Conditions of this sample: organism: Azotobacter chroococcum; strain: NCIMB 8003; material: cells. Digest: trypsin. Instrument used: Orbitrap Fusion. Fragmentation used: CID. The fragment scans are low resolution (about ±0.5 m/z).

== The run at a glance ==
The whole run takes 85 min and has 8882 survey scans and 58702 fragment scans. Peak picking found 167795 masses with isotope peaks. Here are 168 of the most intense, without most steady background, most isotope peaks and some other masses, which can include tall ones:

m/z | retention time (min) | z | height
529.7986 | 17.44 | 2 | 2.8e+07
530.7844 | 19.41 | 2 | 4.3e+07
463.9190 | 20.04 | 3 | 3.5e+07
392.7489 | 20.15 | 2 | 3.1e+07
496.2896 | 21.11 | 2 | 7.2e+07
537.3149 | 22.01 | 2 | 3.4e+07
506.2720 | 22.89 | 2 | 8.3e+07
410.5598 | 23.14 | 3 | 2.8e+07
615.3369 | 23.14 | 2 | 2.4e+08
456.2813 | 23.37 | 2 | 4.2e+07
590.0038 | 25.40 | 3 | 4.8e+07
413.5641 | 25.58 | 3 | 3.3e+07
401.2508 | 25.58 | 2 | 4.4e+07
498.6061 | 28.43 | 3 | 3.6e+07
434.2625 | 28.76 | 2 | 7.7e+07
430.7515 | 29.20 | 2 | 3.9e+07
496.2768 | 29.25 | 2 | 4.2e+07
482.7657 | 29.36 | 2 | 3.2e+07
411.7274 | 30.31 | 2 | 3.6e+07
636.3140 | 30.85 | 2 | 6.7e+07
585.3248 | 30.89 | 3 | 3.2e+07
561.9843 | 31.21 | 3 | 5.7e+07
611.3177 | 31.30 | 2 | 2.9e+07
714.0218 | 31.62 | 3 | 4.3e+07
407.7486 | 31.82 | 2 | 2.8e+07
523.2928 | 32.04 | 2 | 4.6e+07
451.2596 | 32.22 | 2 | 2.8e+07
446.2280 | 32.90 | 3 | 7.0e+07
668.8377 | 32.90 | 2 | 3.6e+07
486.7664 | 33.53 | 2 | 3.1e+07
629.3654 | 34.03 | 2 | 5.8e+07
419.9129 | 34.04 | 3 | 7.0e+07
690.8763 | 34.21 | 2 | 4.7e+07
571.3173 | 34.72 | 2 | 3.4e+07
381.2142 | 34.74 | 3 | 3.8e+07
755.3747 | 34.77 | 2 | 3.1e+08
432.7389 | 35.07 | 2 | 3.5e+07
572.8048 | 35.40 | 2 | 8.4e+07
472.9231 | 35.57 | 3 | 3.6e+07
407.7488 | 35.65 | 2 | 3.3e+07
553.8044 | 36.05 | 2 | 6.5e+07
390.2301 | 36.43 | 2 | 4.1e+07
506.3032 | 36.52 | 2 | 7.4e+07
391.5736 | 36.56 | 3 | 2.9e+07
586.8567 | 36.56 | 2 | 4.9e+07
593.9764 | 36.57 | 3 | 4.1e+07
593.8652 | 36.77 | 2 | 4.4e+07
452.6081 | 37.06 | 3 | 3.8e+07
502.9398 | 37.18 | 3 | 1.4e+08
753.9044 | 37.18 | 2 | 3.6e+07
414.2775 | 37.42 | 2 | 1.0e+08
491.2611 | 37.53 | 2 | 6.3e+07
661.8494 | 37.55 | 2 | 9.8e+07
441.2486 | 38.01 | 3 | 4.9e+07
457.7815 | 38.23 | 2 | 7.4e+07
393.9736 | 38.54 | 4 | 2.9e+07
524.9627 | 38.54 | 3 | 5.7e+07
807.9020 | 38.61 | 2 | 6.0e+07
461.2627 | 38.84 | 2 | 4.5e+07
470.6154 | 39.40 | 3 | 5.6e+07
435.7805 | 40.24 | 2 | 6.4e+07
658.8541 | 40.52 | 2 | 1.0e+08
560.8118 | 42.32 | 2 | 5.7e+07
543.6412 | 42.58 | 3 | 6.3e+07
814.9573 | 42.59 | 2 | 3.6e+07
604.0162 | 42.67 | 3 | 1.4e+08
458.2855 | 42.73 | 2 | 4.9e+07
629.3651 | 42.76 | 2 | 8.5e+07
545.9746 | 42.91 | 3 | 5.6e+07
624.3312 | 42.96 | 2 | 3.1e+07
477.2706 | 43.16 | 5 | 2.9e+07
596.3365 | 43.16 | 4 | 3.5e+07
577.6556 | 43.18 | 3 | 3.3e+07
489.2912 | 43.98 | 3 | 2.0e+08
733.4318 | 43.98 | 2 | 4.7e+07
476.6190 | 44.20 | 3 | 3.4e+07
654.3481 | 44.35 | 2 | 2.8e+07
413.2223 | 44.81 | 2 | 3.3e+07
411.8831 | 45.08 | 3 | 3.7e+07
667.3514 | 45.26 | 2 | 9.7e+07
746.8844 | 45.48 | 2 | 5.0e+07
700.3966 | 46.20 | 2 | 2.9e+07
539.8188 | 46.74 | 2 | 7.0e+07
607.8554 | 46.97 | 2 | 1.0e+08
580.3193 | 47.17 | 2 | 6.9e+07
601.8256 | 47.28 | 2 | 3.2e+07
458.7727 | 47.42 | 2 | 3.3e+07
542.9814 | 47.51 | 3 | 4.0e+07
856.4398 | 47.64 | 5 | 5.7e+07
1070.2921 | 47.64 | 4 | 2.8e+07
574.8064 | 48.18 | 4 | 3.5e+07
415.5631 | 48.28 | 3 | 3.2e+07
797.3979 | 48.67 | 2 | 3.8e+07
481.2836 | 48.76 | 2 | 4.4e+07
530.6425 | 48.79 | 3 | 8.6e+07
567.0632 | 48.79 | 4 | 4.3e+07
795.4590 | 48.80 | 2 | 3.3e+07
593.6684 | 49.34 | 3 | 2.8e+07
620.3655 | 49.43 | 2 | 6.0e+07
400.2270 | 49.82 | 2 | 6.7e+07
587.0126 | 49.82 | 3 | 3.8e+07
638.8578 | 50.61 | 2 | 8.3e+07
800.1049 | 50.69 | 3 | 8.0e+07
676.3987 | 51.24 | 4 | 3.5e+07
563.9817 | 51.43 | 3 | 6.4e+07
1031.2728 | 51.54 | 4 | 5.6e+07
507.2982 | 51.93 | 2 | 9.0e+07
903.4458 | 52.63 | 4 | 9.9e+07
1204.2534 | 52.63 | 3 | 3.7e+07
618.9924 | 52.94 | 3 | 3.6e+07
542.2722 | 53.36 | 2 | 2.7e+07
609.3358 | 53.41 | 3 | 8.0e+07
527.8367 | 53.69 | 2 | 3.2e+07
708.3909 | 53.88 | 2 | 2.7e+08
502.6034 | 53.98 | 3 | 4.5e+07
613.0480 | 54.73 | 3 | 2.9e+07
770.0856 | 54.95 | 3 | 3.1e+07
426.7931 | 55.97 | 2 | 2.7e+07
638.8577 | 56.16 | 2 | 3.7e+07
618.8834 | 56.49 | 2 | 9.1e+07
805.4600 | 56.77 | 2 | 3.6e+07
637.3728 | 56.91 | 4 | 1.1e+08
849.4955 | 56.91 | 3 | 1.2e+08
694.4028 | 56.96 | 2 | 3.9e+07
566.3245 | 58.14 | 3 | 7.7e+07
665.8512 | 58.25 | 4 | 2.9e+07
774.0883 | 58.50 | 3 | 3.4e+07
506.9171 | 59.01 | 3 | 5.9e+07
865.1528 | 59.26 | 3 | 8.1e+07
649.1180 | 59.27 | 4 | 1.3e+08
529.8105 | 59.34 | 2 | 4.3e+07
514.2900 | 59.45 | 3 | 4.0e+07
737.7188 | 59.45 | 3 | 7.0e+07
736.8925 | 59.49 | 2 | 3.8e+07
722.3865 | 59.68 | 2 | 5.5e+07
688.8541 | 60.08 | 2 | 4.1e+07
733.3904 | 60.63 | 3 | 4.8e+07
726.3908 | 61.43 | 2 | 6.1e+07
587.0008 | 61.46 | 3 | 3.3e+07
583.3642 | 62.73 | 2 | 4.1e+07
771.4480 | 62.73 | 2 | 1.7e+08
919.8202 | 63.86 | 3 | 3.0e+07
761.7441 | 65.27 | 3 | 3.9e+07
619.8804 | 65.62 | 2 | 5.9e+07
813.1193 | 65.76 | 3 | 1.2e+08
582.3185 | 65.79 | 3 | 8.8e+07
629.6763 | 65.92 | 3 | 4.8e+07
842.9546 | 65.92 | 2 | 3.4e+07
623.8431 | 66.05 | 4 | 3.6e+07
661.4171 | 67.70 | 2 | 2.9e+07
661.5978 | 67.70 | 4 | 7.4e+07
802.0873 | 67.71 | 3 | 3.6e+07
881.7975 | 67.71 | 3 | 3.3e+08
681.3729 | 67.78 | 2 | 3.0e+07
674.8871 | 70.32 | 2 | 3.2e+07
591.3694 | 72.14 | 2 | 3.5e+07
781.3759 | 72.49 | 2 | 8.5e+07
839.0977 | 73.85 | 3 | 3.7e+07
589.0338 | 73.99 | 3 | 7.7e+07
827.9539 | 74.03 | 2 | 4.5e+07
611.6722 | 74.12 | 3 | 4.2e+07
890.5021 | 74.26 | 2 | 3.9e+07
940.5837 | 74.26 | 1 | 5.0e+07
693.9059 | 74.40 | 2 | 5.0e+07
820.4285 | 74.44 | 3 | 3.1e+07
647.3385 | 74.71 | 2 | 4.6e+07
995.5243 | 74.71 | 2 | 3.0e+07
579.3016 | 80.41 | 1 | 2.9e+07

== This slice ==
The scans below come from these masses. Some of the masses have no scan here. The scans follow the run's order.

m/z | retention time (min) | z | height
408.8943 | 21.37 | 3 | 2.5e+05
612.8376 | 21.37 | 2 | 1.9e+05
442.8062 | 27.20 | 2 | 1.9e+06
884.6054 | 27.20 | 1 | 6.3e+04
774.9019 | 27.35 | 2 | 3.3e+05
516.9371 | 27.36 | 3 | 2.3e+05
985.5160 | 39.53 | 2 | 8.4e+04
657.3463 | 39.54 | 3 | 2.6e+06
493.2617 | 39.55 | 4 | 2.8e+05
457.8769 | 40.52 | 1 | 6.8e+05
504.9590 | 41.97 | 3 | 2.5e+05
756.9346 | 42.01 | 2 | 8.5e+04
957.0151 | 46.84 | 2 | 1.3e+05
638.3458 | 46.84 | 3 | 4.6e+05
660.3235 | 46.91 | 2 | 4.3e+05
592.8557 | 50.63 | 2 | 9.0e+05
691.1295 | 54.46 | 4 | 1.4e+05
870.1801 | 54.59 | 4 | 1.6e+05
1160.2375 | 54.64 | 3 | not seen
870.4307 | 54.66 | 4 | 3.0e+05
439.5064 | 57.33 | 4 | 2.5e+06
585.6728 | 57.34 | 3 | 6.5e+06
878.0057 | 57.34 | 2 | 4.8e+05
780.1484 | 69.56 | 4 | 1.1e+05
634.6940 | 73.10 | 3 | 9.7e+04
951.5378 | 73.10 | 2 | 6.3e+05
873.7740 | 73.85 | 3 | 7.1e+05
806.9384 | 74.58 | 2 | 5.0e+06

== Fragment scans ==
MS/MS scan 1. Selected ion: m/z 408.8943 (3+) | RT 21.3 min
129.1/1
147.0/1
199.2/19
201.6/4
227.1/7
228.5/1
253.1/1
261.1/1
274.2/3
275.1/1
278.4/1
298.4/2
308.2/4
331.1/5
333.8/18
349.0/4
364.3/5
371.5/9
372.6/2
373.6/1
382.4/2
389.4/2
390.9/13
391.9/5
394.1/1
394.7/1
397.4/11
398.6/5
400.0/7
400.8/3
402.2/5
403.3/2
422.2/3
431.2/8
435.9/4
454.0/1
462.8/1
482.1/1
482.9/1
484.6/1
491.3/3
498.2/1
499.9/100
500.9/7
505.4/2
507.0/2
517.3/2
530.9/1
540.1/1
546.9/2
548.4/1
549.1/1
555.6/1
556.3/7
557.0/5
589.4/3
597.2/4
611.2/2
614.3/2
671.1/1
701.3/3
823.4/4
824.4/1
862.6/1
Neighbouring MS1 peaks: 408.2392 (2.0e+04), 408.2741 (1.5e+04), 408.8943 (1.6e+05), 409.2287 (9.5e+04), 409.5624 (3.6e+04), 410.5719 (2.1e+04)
Hits: {"LIHC(+57.02)SPDVRK": "99%"}
Peak labels: a_2 (199.2), y_3++ (201.6), b_2 (227.1), y_8+++ (333.8), b_3 (364.3), y_9+++ (371.5), y_3 (402.2), y_7++ (431.2), y_8++ (499.9), y_4 (517.3), y_9++ (556.3), y_6 (701.3), b_7 (823.4), b_7 13C (824.4)

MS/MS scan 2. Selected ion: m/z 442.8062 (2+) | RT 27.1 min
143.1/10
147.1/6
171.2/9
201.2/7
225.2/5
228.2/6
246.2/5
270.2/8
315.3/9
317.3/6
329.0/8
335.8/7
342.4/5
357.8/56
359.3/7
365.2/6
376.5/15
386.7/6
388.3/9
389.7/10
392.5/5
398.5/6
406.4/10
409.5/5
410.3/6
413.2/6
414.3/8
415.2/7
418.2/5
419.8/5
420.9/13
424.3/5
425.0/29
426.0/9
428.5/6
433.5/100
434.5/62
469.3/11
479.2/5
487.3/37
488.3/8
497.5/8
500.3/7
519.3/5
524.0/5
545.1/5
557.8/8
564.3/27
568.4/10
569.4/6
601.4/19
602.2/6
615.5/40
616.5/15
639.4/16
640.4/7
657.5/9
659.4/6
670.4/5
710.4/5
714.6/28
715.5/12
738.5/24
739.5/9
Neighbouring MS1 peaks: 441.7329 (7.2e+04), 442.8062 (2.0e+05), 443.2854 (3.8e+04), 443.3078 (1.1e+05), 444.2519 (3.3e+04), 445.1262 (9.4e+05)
Hits: {"GIVKVAAVK": "99%"}
Peak labels: a_2 (143.1), y_1 (147.1), b_2 (171.2), y_2-H2O (228.2), y_2 (246.2), b_3 (270.2), y_3 (317.3), y_7++ (357.8), y_4 (388.3), y_8++ (414.3), p-H2O++ (433.5), y_5 (487.3), y_5 13C (488.3), b_5 (497.5), b_6 (568.4), y_6 (615.5), y_6 13C (616.5), b_7 (639.4), b_7 13C (640.4), y_7 (714.6), y_7 13C (715.5), b_8 (738.5), b_8 13C (739.5)

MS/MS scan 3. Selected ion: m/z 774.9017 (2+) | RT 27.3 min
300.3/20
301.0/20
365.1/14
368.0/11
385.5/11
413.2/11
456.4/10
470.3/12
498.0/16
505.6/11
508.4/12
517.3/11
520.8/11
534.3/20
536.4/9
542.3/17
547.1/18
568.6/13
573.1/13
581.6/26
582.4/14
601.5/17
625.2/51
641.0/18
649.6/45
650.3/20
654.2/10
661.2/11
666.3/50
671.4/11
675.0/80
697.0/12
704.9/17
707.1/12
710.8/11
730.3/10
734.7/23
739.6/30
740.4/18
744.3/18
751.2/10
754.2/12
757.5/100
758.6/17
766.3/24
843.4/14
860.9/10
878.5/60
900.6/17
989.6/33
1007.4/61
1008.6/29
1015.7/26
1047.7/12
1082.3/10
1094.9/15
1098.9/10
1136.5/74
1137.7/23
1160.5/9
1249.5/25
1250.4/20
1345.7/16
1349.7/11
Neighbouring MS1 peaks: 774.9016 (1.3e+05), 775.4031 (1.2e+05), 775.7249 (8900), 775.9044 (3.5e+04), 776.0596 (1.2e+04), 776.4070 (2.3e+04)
Hits: {"AEVLEETKDQTTGK": "99%"}
Peak labels: b_3 (300.3), b_4 (413.2), y_5-NH3 (517.3), y_5 (534.3), b_5 (542.3), y_11++ (625.2), y_6 (649.6), b_6 (671.4), y_12++ (675.0), y_13++ (739.6), y_8 (878.5), b_8 (900.6), y_9 (1007.4), y_9 13C (1008.6), y_10 (1136.5), y_11 (1249.5), y_11 13C (1250.4), b_12 (1345.7)

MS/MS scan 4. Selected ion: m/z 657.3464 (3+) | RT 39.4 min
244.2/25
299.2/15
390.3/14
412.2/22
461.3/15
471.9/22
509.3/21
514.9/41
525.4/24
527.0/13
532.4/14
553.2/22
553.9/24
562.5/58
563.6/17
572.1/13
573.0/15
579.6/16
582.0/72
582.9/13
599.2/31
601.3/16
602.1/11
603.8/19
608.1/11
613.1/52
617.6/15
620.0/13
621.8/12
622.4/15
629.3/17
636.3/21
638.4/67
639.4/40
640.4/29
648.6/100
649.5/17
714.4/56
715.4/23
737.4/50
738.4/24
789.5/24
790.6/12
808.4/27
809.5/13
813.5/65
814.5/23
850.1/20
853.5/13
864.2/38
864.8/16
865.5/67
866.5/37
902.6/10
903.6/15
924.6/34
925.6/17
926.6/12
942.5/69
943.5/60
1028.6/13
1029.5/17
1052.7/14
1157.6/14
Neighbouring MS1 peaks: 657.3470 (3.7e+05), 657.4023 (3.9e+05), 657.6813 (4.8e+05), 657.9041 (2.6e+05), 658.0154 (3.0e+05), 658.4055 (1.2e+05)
Hits: {"RVETDLVEYGAVEQHPK": "99%"}
Peak labels: y_2 (244.2), b_8++ (471.9), y_4 (509.3), y_9++ (514.9), b_9++ (553.2), y_10++ (579.6), b_10++ (582.0), b_5 (601.3), b_11++ (617.6), y_11-H2O++ (620.0), y_11++ (629.3), y_5 (638.4), b_6 (714.4), b_6 13C (715.4), y_6 (737.4), y_6 13C (738.4), y_7 (808.4), y_7 13C (809.5), b_7 (813.5), b_7 13C (814.5), b_15++ (864.2), y_8 (865.5), y_8 13C (866.5), b_16-H2O++ (903.6), b_8 (942.5), y_9 (1028.6), y_10 (1157.6)

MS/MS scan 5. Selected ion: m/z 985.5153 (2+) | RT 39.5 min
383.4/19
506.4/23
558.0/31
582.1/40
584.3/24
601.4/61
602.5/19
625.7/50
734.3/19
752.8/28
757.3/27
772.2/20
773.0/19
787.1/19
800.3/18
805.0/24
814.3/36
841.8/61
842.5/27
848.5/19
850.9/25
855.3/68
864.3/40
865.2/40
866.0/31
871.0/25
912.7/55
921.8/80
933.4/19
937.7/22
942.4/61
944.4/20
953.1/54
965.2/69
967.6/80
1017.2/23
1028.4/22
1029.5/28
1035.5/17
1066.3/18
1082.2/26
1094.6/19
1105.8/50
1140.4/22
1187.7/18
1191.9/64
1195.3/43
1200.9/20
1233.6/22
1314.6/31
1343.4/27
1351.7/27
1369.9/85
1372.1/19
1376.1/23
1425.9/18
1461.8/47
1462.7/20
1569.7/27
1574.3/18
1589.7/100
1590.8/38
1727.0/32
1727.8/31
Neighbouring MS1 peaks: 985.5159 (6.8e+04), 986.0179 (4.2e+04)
The same neutral mass as scan 4, at another charge and at about the same time. Recurring here: scan 4's b_5, b_8, b_10++, b_15++ and y_9.
Hits: {"RVETDLVEYGAVEQHPK": "99%"}
Peak labels: b_10++ (582.1), b_5-NH3 (584.3), b_5 (601.4), b_5 13C (602.5), y_8-NH3 (848.5), b_15++ (864.3), b_16++ (912.7), b_8 (942.4), y_9 (1028.4), b_9 (1105.8), b_11 (1233.6), y_12-H2O (1351.7), y_12 (1369.9), b_13 (1461.8), b_13 13C (1462.7), b_14 (1589.7), b_14 13C (1590.8), b_15 (1727.0)

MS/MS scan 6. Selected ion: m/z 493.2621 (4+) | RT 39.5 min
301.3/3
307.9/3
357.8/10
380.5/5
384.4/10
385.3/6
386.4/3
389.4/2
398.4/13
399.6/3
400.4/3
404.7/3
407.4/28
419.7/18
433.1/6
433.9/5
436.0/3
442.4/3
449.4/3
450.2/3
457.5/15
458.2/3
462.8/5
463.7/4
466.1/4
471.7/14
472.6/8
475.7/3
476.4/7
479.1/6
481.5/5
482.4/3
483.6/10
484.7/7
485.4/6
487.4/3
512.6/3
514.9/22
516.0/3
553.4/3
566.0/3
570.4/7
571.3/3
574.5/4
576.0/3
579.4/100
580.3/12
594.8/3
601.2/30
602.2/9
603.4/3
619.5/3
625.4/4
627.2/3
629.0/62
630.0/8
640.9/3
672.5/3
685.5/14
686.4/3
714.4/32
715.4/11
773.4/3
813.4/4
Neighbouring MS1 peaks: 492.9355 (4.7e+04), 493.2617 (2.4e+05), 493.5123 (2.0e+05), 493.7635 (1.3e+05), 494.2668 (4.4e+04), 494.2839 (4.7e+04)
The same neutral mass as scan 4, at another charge and at about the same time. The peaks in common include that scan's b_5, b_6, b_7, b_8++, y_9++, y_10++ and y_11++.
Hits: {"RVETDLVEYGAVEQHPK": "99%"}
Peak labels: b_6++ (357.8), b_7++ (407.4), y_11+++ (419.7), y_12+++ (457.5), b_8++ (471.7), y_9++ (514.9), y_10++ (579.4), b_5 (601.2), b_5 13C (602.2), y_11++ (629.0), y_12++ (685.5), b_6 (714.4), b_6 13C (715.4), b_7 (813.4)

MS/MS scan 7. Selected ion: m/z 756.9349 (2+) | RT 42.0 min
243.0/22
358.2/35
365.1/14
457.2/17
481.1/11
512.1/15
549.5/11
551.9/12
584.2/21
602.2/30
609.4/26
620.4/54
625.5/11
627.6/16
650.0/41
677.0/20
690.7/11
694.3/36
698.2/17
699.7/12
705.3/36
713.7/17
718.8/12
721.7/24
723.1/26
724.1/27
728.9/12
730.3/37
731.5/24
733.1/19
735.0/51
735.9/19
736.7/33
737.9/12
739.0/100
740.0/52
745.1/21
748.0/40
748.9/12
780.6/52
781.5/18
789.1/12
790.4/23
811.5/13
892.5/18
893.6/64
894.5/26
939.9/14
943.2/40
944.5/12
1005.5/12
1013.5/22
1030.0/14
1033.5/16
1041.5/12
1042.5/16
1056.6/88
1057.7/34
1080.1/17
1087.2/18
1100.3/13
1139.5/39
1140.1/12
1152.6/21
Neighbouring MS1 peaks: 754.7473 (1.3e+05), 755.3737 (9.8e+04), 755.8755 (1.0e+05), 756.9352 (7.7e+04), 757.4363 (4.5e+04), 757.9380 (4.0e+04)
Hits: {"TINKYLGSQYVVK": "99%"}
Peak labels: b_4 (457.2), b_5 (620.4), y_11++ (650.0), p-H2O++ (748.0), y_7 (780.6), y_7 13C (781.5), b_7 (790.4), y_8 (893.6), y_8 13C (894.5), b_9 (1005.5), y_9 (1056.6), y_9 13C (1057.7)

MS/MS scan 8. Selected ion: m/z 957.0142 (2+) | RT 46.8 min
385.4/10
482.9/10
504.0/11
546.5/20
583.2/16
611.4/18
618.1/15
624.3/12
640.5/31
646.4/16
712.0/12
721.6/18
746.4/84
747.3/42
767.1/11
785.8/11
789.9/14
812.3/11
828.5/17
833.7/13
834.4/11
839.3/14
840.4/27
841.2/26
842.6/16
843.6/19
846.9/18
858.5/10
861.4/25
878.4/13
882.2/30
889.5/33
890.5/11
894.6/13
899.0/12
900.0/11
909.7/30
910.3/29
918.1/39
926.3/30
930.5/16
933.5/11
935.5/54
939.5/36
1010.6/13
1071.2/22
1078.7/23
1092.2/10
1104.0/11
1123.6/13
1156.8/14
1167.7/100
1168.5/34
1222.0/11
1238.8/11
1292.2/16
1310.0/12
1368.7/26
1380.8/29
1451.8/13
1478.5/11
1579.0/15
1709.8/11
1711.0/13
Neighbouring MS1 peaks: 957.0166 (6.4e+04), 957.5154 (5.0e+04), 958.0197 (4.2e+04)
Hits: {"TPVREGAEIVDAEGATIGK": "90%"}
Peak labels: y_6 (546.5), b_5 (583.2), b_6 (640.5), y_8 (746.4), y_8 13C (747.3), b_8 (840.4), y_9 (861.4), b_9-H2O (935.5), b_11 (1167.7), b_11 13C (1168.5), b_12 (1238.8), b_16-H2O (1579.0), b_17 (1709.8), b_17 13C (1711.0)

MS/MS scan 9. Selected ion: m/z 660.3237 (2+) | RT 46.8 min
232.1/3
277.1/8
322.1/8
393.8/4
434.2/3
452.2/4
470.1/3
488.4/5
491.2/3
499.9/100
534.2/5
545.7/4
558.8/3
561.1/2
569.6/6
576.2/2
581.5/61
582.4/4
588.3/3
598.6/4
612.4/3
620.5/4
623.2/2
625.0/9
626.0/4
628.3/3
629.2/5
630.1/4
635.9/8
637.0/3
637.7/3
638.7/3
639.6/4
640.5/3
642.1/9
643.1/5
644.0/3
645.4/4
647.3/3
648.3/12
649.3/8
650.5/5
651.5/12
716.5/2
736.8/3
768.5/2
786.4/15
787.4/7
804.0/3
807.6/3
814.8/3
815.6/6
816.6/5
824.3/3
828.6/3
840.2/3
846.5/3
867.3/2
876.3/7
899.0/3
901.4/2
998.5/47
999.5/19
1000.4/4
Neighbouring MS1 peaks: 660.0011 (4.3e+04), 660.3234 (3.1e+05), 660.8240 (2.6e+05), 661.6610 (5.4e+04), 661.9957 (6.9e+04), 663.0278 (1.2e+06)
Hits: {"SAYPDPSQLEGR": "90%"}
Peak labels: y_2 (232.1), b_3 (322.1), y_9++ (499.9), b_5 (534.2), y_10++ (581.5), p-H2O++ (651.5), y_7-H2O (768.5), y_7 (786.4), y_7 13C (787.4), b_8 (846.5), y_8 (901.4), y_9 (998.5), y_9 13C (999.5)

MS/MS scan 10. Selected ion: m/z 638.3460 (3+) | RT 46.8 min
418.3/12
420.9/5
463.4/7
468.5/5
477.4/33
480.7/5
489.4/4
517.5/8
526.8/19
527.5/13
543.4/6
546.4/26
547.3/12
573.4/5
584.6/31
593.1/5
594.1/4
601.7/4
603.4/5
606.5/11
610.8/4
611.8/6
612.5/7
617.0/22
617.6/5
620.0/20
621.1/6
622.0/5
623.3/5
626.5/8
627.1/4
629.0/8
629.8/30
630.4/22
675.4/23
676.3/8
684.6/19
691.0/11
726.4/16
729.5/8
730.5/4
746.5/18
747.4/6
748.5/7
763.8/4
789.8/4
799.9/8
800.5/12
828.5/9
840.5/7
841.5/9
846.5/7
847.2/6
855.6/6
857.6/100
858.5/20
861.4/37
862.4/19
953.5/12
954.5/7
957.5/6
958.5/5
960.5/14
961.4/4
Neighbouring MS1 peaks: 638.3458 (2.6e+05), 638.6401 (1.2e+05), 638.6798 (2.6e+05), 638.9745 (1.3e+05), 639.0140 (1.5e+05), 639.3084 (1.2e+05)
The same neutral mass as scan 8, in a different charge state and at about the same time. Recurring here: that scan's b_8, y_6, y_8 and y_9.
Hits: {"TPVREGAEIVDAEGATIGK": "99%"}
Peak labels: y_4 (418.3), b_9++ (477.4), y_5 (489.4), b_10++ (526.8), y_6 (546.4), y_6 13C (547.3), b_11++ (584.6), b_12++ (620.0), y_7 (675.4), y_7 13C (676.3), b_13++ (684.6), y_8 (746.5), y_8 13C (747.4), b_15++ (748.5), b_8 (840.5), b_17++ (855.6), y_9 (861.4), y_9 13C (862.4), b_9 (953.5), b_9 13C (954.5), y_10 (960.5), y_10 13C (961.4)

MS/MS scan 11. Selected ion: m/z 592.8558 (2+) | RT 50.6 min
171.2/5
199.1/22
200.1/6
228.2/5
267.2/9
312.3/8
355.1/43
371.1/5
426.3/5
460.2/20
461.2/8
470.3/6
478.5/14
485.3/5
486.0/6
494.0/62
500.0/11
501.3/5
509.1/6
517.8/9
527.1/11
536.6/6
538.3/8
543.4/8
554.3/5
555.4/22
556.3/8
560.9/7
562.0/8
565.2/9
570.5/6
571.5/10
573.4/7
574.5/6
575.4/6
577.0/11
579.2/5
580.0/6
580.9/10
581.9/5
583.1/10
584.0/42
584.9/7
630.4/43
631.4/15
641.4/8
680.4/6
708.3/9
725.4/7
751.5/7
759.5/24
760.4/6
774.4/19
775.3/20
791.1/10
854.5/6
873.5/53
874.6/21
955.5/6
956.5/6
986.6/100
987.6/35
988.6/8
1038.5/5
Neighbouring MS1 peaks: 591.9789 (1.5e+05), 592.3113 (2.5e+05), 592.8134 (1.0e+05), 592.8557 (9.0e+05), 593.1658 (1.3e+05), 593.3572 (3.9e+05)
Hits: {"VVINEGIELAK": "99%"}
Peak labels: a_2 (171.2), b_2 (199.1), b_3 (312.3), b_4 (426.3), y_4 (460.2), y_4 13C (461.2), y_9++ (494.0), b_5-NH3 (538.3), y_10++ (543.4), b_5 (555.4), y_5 (573.4), p-H2O++ (584.0), y_6 (630.4), y_6 13C (631.4), b_7-NH3 (708.3), b_7 (725.4), y_7 (759.5), y_7 13C (760.4), b_8 (854.5), y_8 (873.5), y_8 13C (874.6), y_9 (986.6), y_9 13C (987.6), b_10 (1038.5)

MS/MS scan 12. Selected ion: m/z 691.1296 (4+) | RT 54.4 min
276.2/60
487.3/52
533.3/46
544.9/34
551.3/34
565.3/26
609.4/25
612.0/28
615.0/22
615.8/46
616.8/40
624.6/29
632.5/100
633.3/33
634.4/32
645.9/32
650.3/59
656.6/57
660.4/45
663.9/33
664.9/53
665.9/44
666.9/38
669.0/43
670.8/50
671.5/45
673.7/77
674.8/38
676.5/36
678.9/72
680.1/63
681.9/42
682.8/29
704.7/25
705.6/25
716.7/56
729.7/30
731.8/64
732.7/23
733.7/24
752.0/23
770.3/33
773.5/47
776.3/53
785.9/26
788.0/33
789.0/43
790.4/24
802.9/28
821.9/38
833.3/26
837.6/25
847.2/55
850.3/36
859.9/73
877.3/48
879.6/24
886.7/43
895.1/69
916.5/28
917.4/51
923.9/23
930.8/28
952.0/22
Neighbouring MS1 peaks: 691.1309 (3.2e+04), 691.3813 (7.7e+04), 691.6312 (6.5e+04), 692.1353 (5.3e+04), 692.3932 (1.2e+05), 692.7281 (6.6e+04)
Hits: {"AINHEVQRQIELIEDGGKVVQETR": "99%"}
Peak labels: y_2 (276.2), y_4 (533.3), b_5 (565.3), y_11++ (609.4), y_5 (632.5), y_5 13C (633.3), b_12++ (716.7), y_6 (731.8), y_6 13C (732.7), b_14++ (837.6), b_15++ (895.1), y_8 (916.5), b_16++ (923.9), b_17++ (952.0)

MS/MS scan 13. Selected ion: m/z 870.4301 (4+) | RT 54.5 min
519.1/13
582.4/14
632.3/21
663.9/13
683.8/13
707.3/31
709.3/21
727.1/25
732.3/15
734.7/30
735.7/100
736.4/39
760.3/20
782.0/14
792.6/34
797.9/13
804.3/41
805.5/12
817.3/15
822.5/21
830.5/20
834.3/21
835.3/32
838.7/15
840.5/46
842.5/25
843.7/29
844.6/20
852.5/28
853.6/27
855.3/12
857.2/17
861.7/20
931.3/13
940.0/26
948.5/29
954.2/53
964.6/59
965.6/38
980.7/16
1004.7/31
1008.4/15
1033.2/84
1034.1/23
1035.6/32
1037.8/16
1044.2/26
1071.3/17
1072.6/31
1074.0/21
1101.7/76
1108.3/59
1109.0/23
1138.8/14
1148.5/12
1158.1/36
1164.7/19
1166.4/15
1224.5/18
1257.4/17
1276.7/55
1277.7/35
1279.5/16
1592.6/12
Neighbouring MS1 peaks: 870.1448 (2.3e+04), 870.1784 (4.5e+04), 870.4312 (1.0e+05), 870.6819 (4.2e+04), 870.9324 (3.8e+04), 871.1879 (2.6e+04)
Hits: {"ITQEVRDYAAEHGLSEESQAVEAGFKEQAER selected as M+1": "65%", "ITQEVRDYAAEHGLSEESQ(+0.98)AVEAGFKEQAER": "20%", "something else": "15%"}
A deamidated peptide is hard to tell from a heavier isotope of the unmodified one.
Peak labels (top candidate): y_5 (632.3), b_12++ (707.3), y_6 (760.3), b_14++ (792.6), b_7 (842.5), y_8 (964.6), y_8 13C (965.6), y_18++ (1004.7), b_18++ (1008.4), y_19++ (1033.2), y_9 (1035.6), b_19++ (1072.6), y_20++ (1101.7), b_20++ (1108.3), y_10 (1164.7), y_21++ (1166.4), b_11 (1276.7), b_11 13C (1277.7)

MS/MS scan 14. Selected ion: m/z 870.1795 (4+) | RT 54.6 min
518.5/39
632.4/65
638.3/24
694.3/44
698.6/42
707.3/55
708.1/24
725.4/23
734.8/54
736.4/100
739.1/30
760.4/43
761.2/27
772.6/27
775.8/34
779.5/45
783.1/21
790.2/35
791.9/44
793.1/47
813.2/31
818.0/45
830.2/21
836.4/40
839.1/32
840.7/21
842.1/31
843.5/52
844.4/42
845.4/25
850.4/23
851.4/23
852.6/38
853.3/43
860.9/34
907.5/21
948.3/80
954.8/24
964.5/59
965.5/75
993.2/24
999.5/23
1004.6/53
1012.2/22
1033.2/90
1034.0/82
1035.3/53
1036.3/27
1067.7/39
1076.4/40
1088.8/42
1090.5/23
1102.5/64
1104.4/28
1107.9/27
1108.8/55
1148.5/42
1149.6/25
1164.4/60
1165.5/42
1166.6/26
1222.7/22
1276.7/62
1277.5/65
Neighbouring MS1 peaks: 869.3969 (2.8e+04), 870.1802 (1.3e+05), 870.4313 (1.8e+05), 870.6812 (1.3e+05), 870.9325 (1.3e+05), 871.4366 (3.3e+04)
Hits: {"ITQEVRDYAAEHGLSEESQAVEAGFKEQAER": "99%"}
Peak labels: y_5 (632.4), b_12++ (707.3), y_6 (760.4), y_6 13C (761.2), y_7 (907.5), y_17++ (948.3), y_8 (964.5), b_18-H2O++ (999.5), y_18++ (1004.6), y_19++ (1033.2), y_9 or b_28+++ (1035.3), b_9 (1076.4), y_29+++ (1088.8), b_20++ (1107.9), y_10 (1164.4), y_10 13C (1165.5), b_11 (1276.7)

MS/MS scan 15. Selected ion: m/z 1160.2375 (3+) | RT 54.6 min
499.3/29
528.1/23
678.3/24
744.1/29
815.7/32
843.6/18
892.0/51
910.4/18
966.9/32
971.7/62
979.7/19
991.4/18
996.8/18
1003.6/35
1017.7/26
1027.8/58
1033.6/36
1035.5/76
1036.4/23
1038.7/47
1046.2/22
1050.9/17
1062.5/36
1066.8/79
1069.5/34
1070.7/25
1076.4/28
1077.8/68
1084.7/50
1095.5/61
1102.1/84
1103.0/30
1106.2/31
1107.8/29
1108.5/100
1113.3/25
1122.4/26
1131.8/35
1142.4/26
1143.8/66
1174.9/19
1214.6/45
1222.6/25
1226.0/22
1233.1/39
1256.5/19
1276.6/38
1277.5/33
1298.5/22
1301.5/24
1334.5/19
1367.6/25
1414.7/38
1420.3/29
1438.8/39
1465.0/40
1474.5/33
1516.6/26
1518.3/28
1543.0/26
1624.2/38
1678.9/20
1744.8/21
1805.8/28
Hits: {"ITQEVRDYAAEHGLSEESQ(+0.98)AVEAGFKEQAER": "45%", "ITQEVRDYAAEHGLSEESQAVEAGFKEQAER selected as M+1": "15%", "something else": "40%"}
A deamidated peptide is hard to tell from a heavier isotope of the unmodified one.
Peak labels (top candidate): b_22+++ (815.7), y_19++ (1033.6), y_9 (1035.5), y_9 13C (1036.4), y_28+++ (1046.2), b_9 (1076.4), y_20++ (1102.1), b_20++ (1108.5), b_22++ (1222.6), b_11 (1276.6), b_11 13C (1277.5), y_12 (1334.5), y_25-H2O++ (1367.6)

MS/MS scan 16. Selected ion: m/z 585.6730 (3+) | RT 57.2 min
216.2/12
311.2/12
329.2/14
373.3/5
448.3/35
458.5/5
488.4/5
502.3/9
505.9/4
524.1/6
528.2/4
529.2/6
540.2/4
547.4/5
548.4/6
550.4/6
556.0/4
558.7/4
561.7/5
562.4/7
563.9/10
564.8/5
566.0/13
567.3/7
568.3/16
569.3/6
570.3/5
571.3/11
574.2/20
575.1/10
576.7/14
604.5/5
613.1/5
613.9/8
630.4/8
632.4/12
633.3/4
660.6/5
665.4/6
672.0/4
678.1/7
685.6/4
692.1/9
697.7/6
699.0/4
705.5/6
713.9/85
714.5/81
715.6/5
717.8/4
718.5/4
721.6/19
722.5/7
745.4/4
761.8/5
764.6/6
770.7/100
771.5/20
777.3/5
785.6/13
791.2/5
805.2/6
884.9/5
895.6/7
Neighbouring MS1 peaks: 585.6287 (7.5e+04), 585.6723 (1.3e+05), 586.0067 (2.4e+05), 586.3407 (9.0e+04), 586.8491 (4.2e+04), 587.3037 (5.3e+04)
Hits: {"SKLPNWANLDKDLLK": "99%"}
Peak labels: b_2 (216.2), b_3-H2O (311.2), b_3 (329.2), y_3 (373.3), y_4 (488.4), b_5 (540.2), y_11++ (665.4), b_12++ (692.1), y_12++ (713.9), y_13++ (770.7)

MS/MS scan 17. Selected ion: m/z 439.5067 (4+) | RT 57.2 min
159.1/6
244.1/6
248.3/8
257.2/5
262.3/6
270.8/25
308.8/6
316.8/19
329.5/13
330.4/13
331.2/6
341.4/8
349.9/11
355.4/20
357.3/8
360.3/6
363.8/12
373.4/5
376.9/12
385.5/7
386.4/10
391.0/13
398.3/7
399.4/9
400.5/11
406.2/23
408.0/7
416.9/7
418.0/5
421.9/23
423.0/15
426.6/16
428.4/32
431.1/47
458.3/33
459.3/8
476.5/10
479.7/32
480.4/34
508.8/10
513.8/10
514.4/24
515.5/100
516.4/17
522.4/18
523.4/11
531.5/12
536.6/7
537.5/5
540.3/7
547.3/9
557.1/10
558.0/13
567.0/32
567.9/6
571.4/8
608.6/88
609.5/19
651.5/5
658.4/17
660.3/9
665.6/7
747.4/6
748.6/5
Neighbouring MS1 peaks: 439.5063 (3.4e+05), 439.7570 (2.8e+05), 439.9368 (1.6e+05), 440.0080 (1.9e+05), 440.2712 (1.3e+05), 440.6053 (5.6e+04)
Same neutral mass as scan 16, in a different charge state and at about the same time. The peaks in common include scan 16's b_5, y_3 and y_11++.
Hits: {"SKLPNWANLDKDLLK": "99%"}
Peak labels: imm. W (159.1), b_5++ (270.8), y_5++ (308.8), b_6++ (363.8), y_3 (373.4), b_7++ (399.4), y_10+++ (406.2), y_12+++ (476.5), y_8++ (479.7), y_9++ (515.5), b_5 (540.3), y_10++ (608.6), y_11++ (665.6)

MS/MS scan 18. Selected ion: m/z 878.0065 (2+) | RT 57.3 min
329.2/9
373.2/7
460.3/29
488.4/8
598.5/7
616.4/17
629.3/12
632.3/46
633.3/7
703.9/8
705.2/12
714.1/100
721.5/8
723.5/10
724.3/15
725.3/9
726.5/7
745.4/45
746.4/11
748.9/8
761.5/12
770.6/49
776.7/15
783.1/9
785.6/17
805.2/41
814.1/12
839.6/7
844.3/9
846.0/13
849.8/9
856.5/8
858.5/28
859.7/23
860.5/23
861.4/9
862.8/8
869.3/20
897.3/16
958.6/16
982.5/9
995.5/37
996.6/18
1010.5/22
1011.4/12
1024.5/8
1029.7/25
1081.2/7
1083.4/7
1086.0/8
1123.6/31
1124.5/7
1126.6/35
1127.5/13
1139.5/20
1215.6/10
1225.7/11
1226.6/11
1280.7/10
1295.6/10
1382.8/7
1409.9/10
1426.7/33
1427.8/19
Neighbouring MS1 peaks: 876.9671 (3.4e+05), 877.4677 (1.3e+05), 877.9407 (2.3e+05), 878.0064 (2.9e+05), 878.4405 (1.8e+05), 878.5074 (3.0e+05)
The same neutral mass as scan 16, in a different charge state and at about the same time. Shared peaks include that scan's b_3, y_3, y_4, y_12++ and y_13++.
Hits: {"SKLPNWANLDKDLLK": "99%"}
Peak labels: b_3 (329.2), y_3 (373.2), y_4 (488.4), y_5-H2O (598.5), y_5 (616.4), y_12++ (714.1), y_13++ (770.6), b_14++ (805.2), y_7 (844.3), p-H2O++ (869.3), y_8 (958.6), b_9 (1024.5), y_9 (1029.7), b_10 (1139.5), y_10 (1215.6), b_12 (1382.8), y_12 (1426.7), y_12 13C (1427.8)

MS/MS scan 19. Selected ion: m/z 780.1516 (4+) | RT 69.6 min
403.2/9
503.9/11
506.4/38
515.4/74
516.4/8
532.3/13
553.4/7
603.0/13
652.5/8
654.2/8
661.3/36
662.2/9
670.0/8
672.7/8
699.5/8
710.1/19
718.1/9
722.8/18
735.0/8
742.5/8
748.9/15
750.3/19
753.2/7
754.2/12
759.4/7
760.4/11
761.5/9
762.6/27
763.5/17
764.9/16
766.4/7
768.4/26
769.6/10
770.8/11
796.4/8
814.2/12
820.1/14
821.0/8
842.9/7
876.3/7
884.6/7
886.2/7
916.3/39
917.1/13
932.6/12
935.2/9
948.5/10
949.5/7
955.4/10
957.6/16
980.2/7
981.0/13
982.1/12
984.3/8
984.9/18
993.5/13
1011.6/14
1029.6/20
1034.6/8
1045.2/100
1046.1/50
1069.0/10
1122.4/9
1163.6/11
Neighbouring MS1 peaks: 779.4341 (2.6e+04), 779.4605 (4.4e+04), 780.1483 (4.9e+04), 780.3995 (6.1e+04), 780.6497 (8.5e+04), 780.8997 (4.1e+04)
Hits: {"LQC(+57.02)PHDLAVVAGATHLFEEPGTLEEVER": "95%"}
Peak labels: y_3 (403.2), y_9++ (515.4), y_4 (532.3), b_11++ (603.0), b_18+++ (654.2), y_5 (661.3), y_5 13C (662.2), y_15-H2O++ (884.6), b_17++ (916.3), y_8 (932.6), y_17++ (957.6), y_18++ (993.5), y_9-H2O (1011.6), y_9 (1029.6), b_9 (1034.6), b_19++ (1045.2), b_21++ (1122.4)

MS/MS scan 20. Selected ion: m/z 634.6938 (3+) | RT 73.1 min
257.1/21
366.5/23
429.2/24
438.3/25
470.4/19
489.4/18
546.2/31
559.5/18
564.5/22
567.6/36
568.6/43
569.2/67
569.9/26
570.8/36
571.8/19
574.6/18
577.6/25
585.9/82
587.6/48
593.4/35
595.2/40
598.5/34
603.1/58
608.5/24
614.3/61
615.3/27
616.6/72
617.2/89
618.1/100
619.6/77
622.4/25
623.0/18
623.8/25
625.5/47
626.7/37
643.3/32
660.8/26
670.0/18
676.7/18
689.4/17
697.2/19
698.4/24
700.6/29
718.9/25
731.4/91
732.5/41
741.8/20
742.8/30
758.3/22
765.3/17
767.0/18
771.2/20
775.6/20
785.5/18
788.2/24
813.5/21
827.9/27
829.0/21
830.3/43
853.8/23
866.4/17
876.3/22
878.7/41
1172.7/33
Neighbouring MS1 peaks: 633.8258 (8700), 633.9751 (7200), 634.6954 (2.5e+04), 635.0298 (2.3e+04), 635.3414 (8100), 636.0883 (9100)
Hits: {"LTLTTIGQDEVIEQITK": "99%"}
Peak labels: b_4 (429.2), y_4 (489.4), y_5 (618.1), b_6 (643.3), b_13-H2O++ (698.4), y_6 (731.4), y_6 13C (732.5), b_14++ (771.2), y_14++ (788.2), b_15++ (827.9), y_7 (830.3), b_16++ (878.7)

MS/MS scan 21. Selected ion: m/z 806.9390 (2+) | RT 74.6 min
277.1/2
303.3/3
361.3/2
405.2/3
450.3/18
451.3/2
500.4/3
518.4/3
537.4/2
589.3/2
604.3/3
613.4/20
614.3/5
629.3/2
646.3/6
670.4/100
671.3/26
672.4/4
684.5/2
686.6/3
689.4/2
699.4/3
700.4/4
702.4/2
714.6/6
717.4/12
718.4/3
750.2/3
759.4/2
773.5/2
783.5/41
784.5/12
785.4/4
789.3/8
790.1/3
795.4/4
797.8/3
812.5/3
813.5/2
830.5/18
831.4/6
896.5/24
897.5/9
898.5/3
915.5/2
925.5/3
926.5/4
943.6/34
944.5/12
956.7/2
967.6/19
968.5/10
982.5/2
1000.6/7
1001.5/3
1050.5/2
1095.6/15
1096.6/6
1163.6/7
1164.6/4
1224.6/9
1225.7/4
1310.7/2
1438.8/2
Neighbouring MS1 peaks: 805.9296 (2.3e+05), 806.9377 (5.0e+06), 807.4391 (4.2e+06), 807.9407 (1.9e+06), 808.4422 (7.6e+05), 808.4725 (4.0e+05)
Hits: {"IGAFEQALIGYFQR": "99%"}
Peak labels: y_2 (303.3), a_4 (361.3), y_3 (450.3), y_3 13C (451.3), b_5-H2O (500.4), b_5 (518.4), y_4 (613.4), y_4 13C (614.3), b_6-NH3 (629.3), b_6 (646.3), y_5 (670.4), y_5 13C (671.3), y_11++ (686.6), a_7 (689.4), b_7-H2O (699.4), b_7-NH3 (700.4), b_7 (717.4), b_7 13C (718.4), y_6 (783.5), y_6 13C (784.5), b_8-H2O (812.5), b_8 (830.5), b_8 13C (831.4), y_7 (896.5), y_7 13C (897.5), a_9 (915.5), b_9-H2O (925.5), b_9-NH3 (926.5), b_9 (943.6), b_9 13C (944.5), y_8 (967.6), y_8 13C (968.5), b_10-H2O (982.5), b_10 (1000.6), b_10 13C (1001.5), y_9 (1095.6), y_9 13C (1096.6), b_11 (1163.6), b_11 13C (1164.6), y_10 (1224.6), y_10 13C (1225.7), b_12 (1310.7), b_13 (1438.8)

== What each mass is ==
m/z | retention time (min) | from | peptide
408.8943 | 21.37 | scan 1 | LIHC(+57.02)SPDVRK
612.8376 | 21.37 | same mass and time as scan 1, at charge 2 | LIHC(+57.02)SPDVRK
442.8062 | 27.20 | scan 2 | GIVKVAAVK
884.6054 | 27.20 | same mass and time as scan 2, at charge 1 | GIVKVAAVK
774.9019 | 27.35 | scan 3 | AEVLEETKDQTTGK
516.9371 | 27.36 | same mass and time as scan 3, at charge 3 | AEVLEETKDQTTGK
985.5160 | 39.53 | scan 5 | RVETDLVEYGAVEQHPK
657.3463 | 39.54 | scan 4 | RVETDLVEYGAVEQHPK
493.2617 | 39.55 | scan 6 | RVETDLVEYGAVEQHPK
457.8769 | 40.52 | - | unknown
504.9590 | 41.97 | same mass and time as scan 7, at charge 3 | TINKYLGSQYVVK
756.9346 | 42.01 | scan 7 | TINKYLGSQYVVK
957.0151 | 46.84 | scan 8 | TPVREGAEIVDAEGATIGK
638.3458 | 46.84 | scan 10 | TPVREGAEIVDAEGATIGK
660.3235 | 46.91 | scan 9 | SAYPDPSQLEGR
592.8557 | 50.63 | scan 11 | VVINEGIELAK
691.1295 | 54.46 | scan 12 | AINHEVQRQIELIEDGGKVVQETR
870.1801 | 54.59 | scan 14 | ITQEVRDYAAEHGLSEESQAVEAGFKEQAER
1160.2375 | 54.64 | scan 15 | ITQEVRDYAAEHGLSEESQ(+0.98)AVEAGFKEQAER (only a guess)
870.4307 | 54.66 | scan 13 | ITQEVRDYAAEHGLSEESQAVEAGFKEQAER selected as M+1 (uncertain)
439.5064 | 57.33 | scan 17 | SKLPNWANLDKDLLK
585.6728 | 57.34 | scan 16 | SKLPNWANLDKDLLK
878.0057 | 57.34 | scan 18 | SKLPNWANLDKDLLK
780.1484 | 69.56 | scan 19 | LQC(+57.02)PHDLAVVAGATHLFEEPGTLEEVER
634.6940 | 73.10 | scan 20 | LTLTTIGQDEVIEQITK
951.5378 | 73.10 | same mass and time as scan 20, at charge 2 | LTLTTIGQDEVIEQITK
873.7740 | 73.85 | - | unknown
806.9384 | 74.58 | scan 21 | IGAFEQALIGYFQR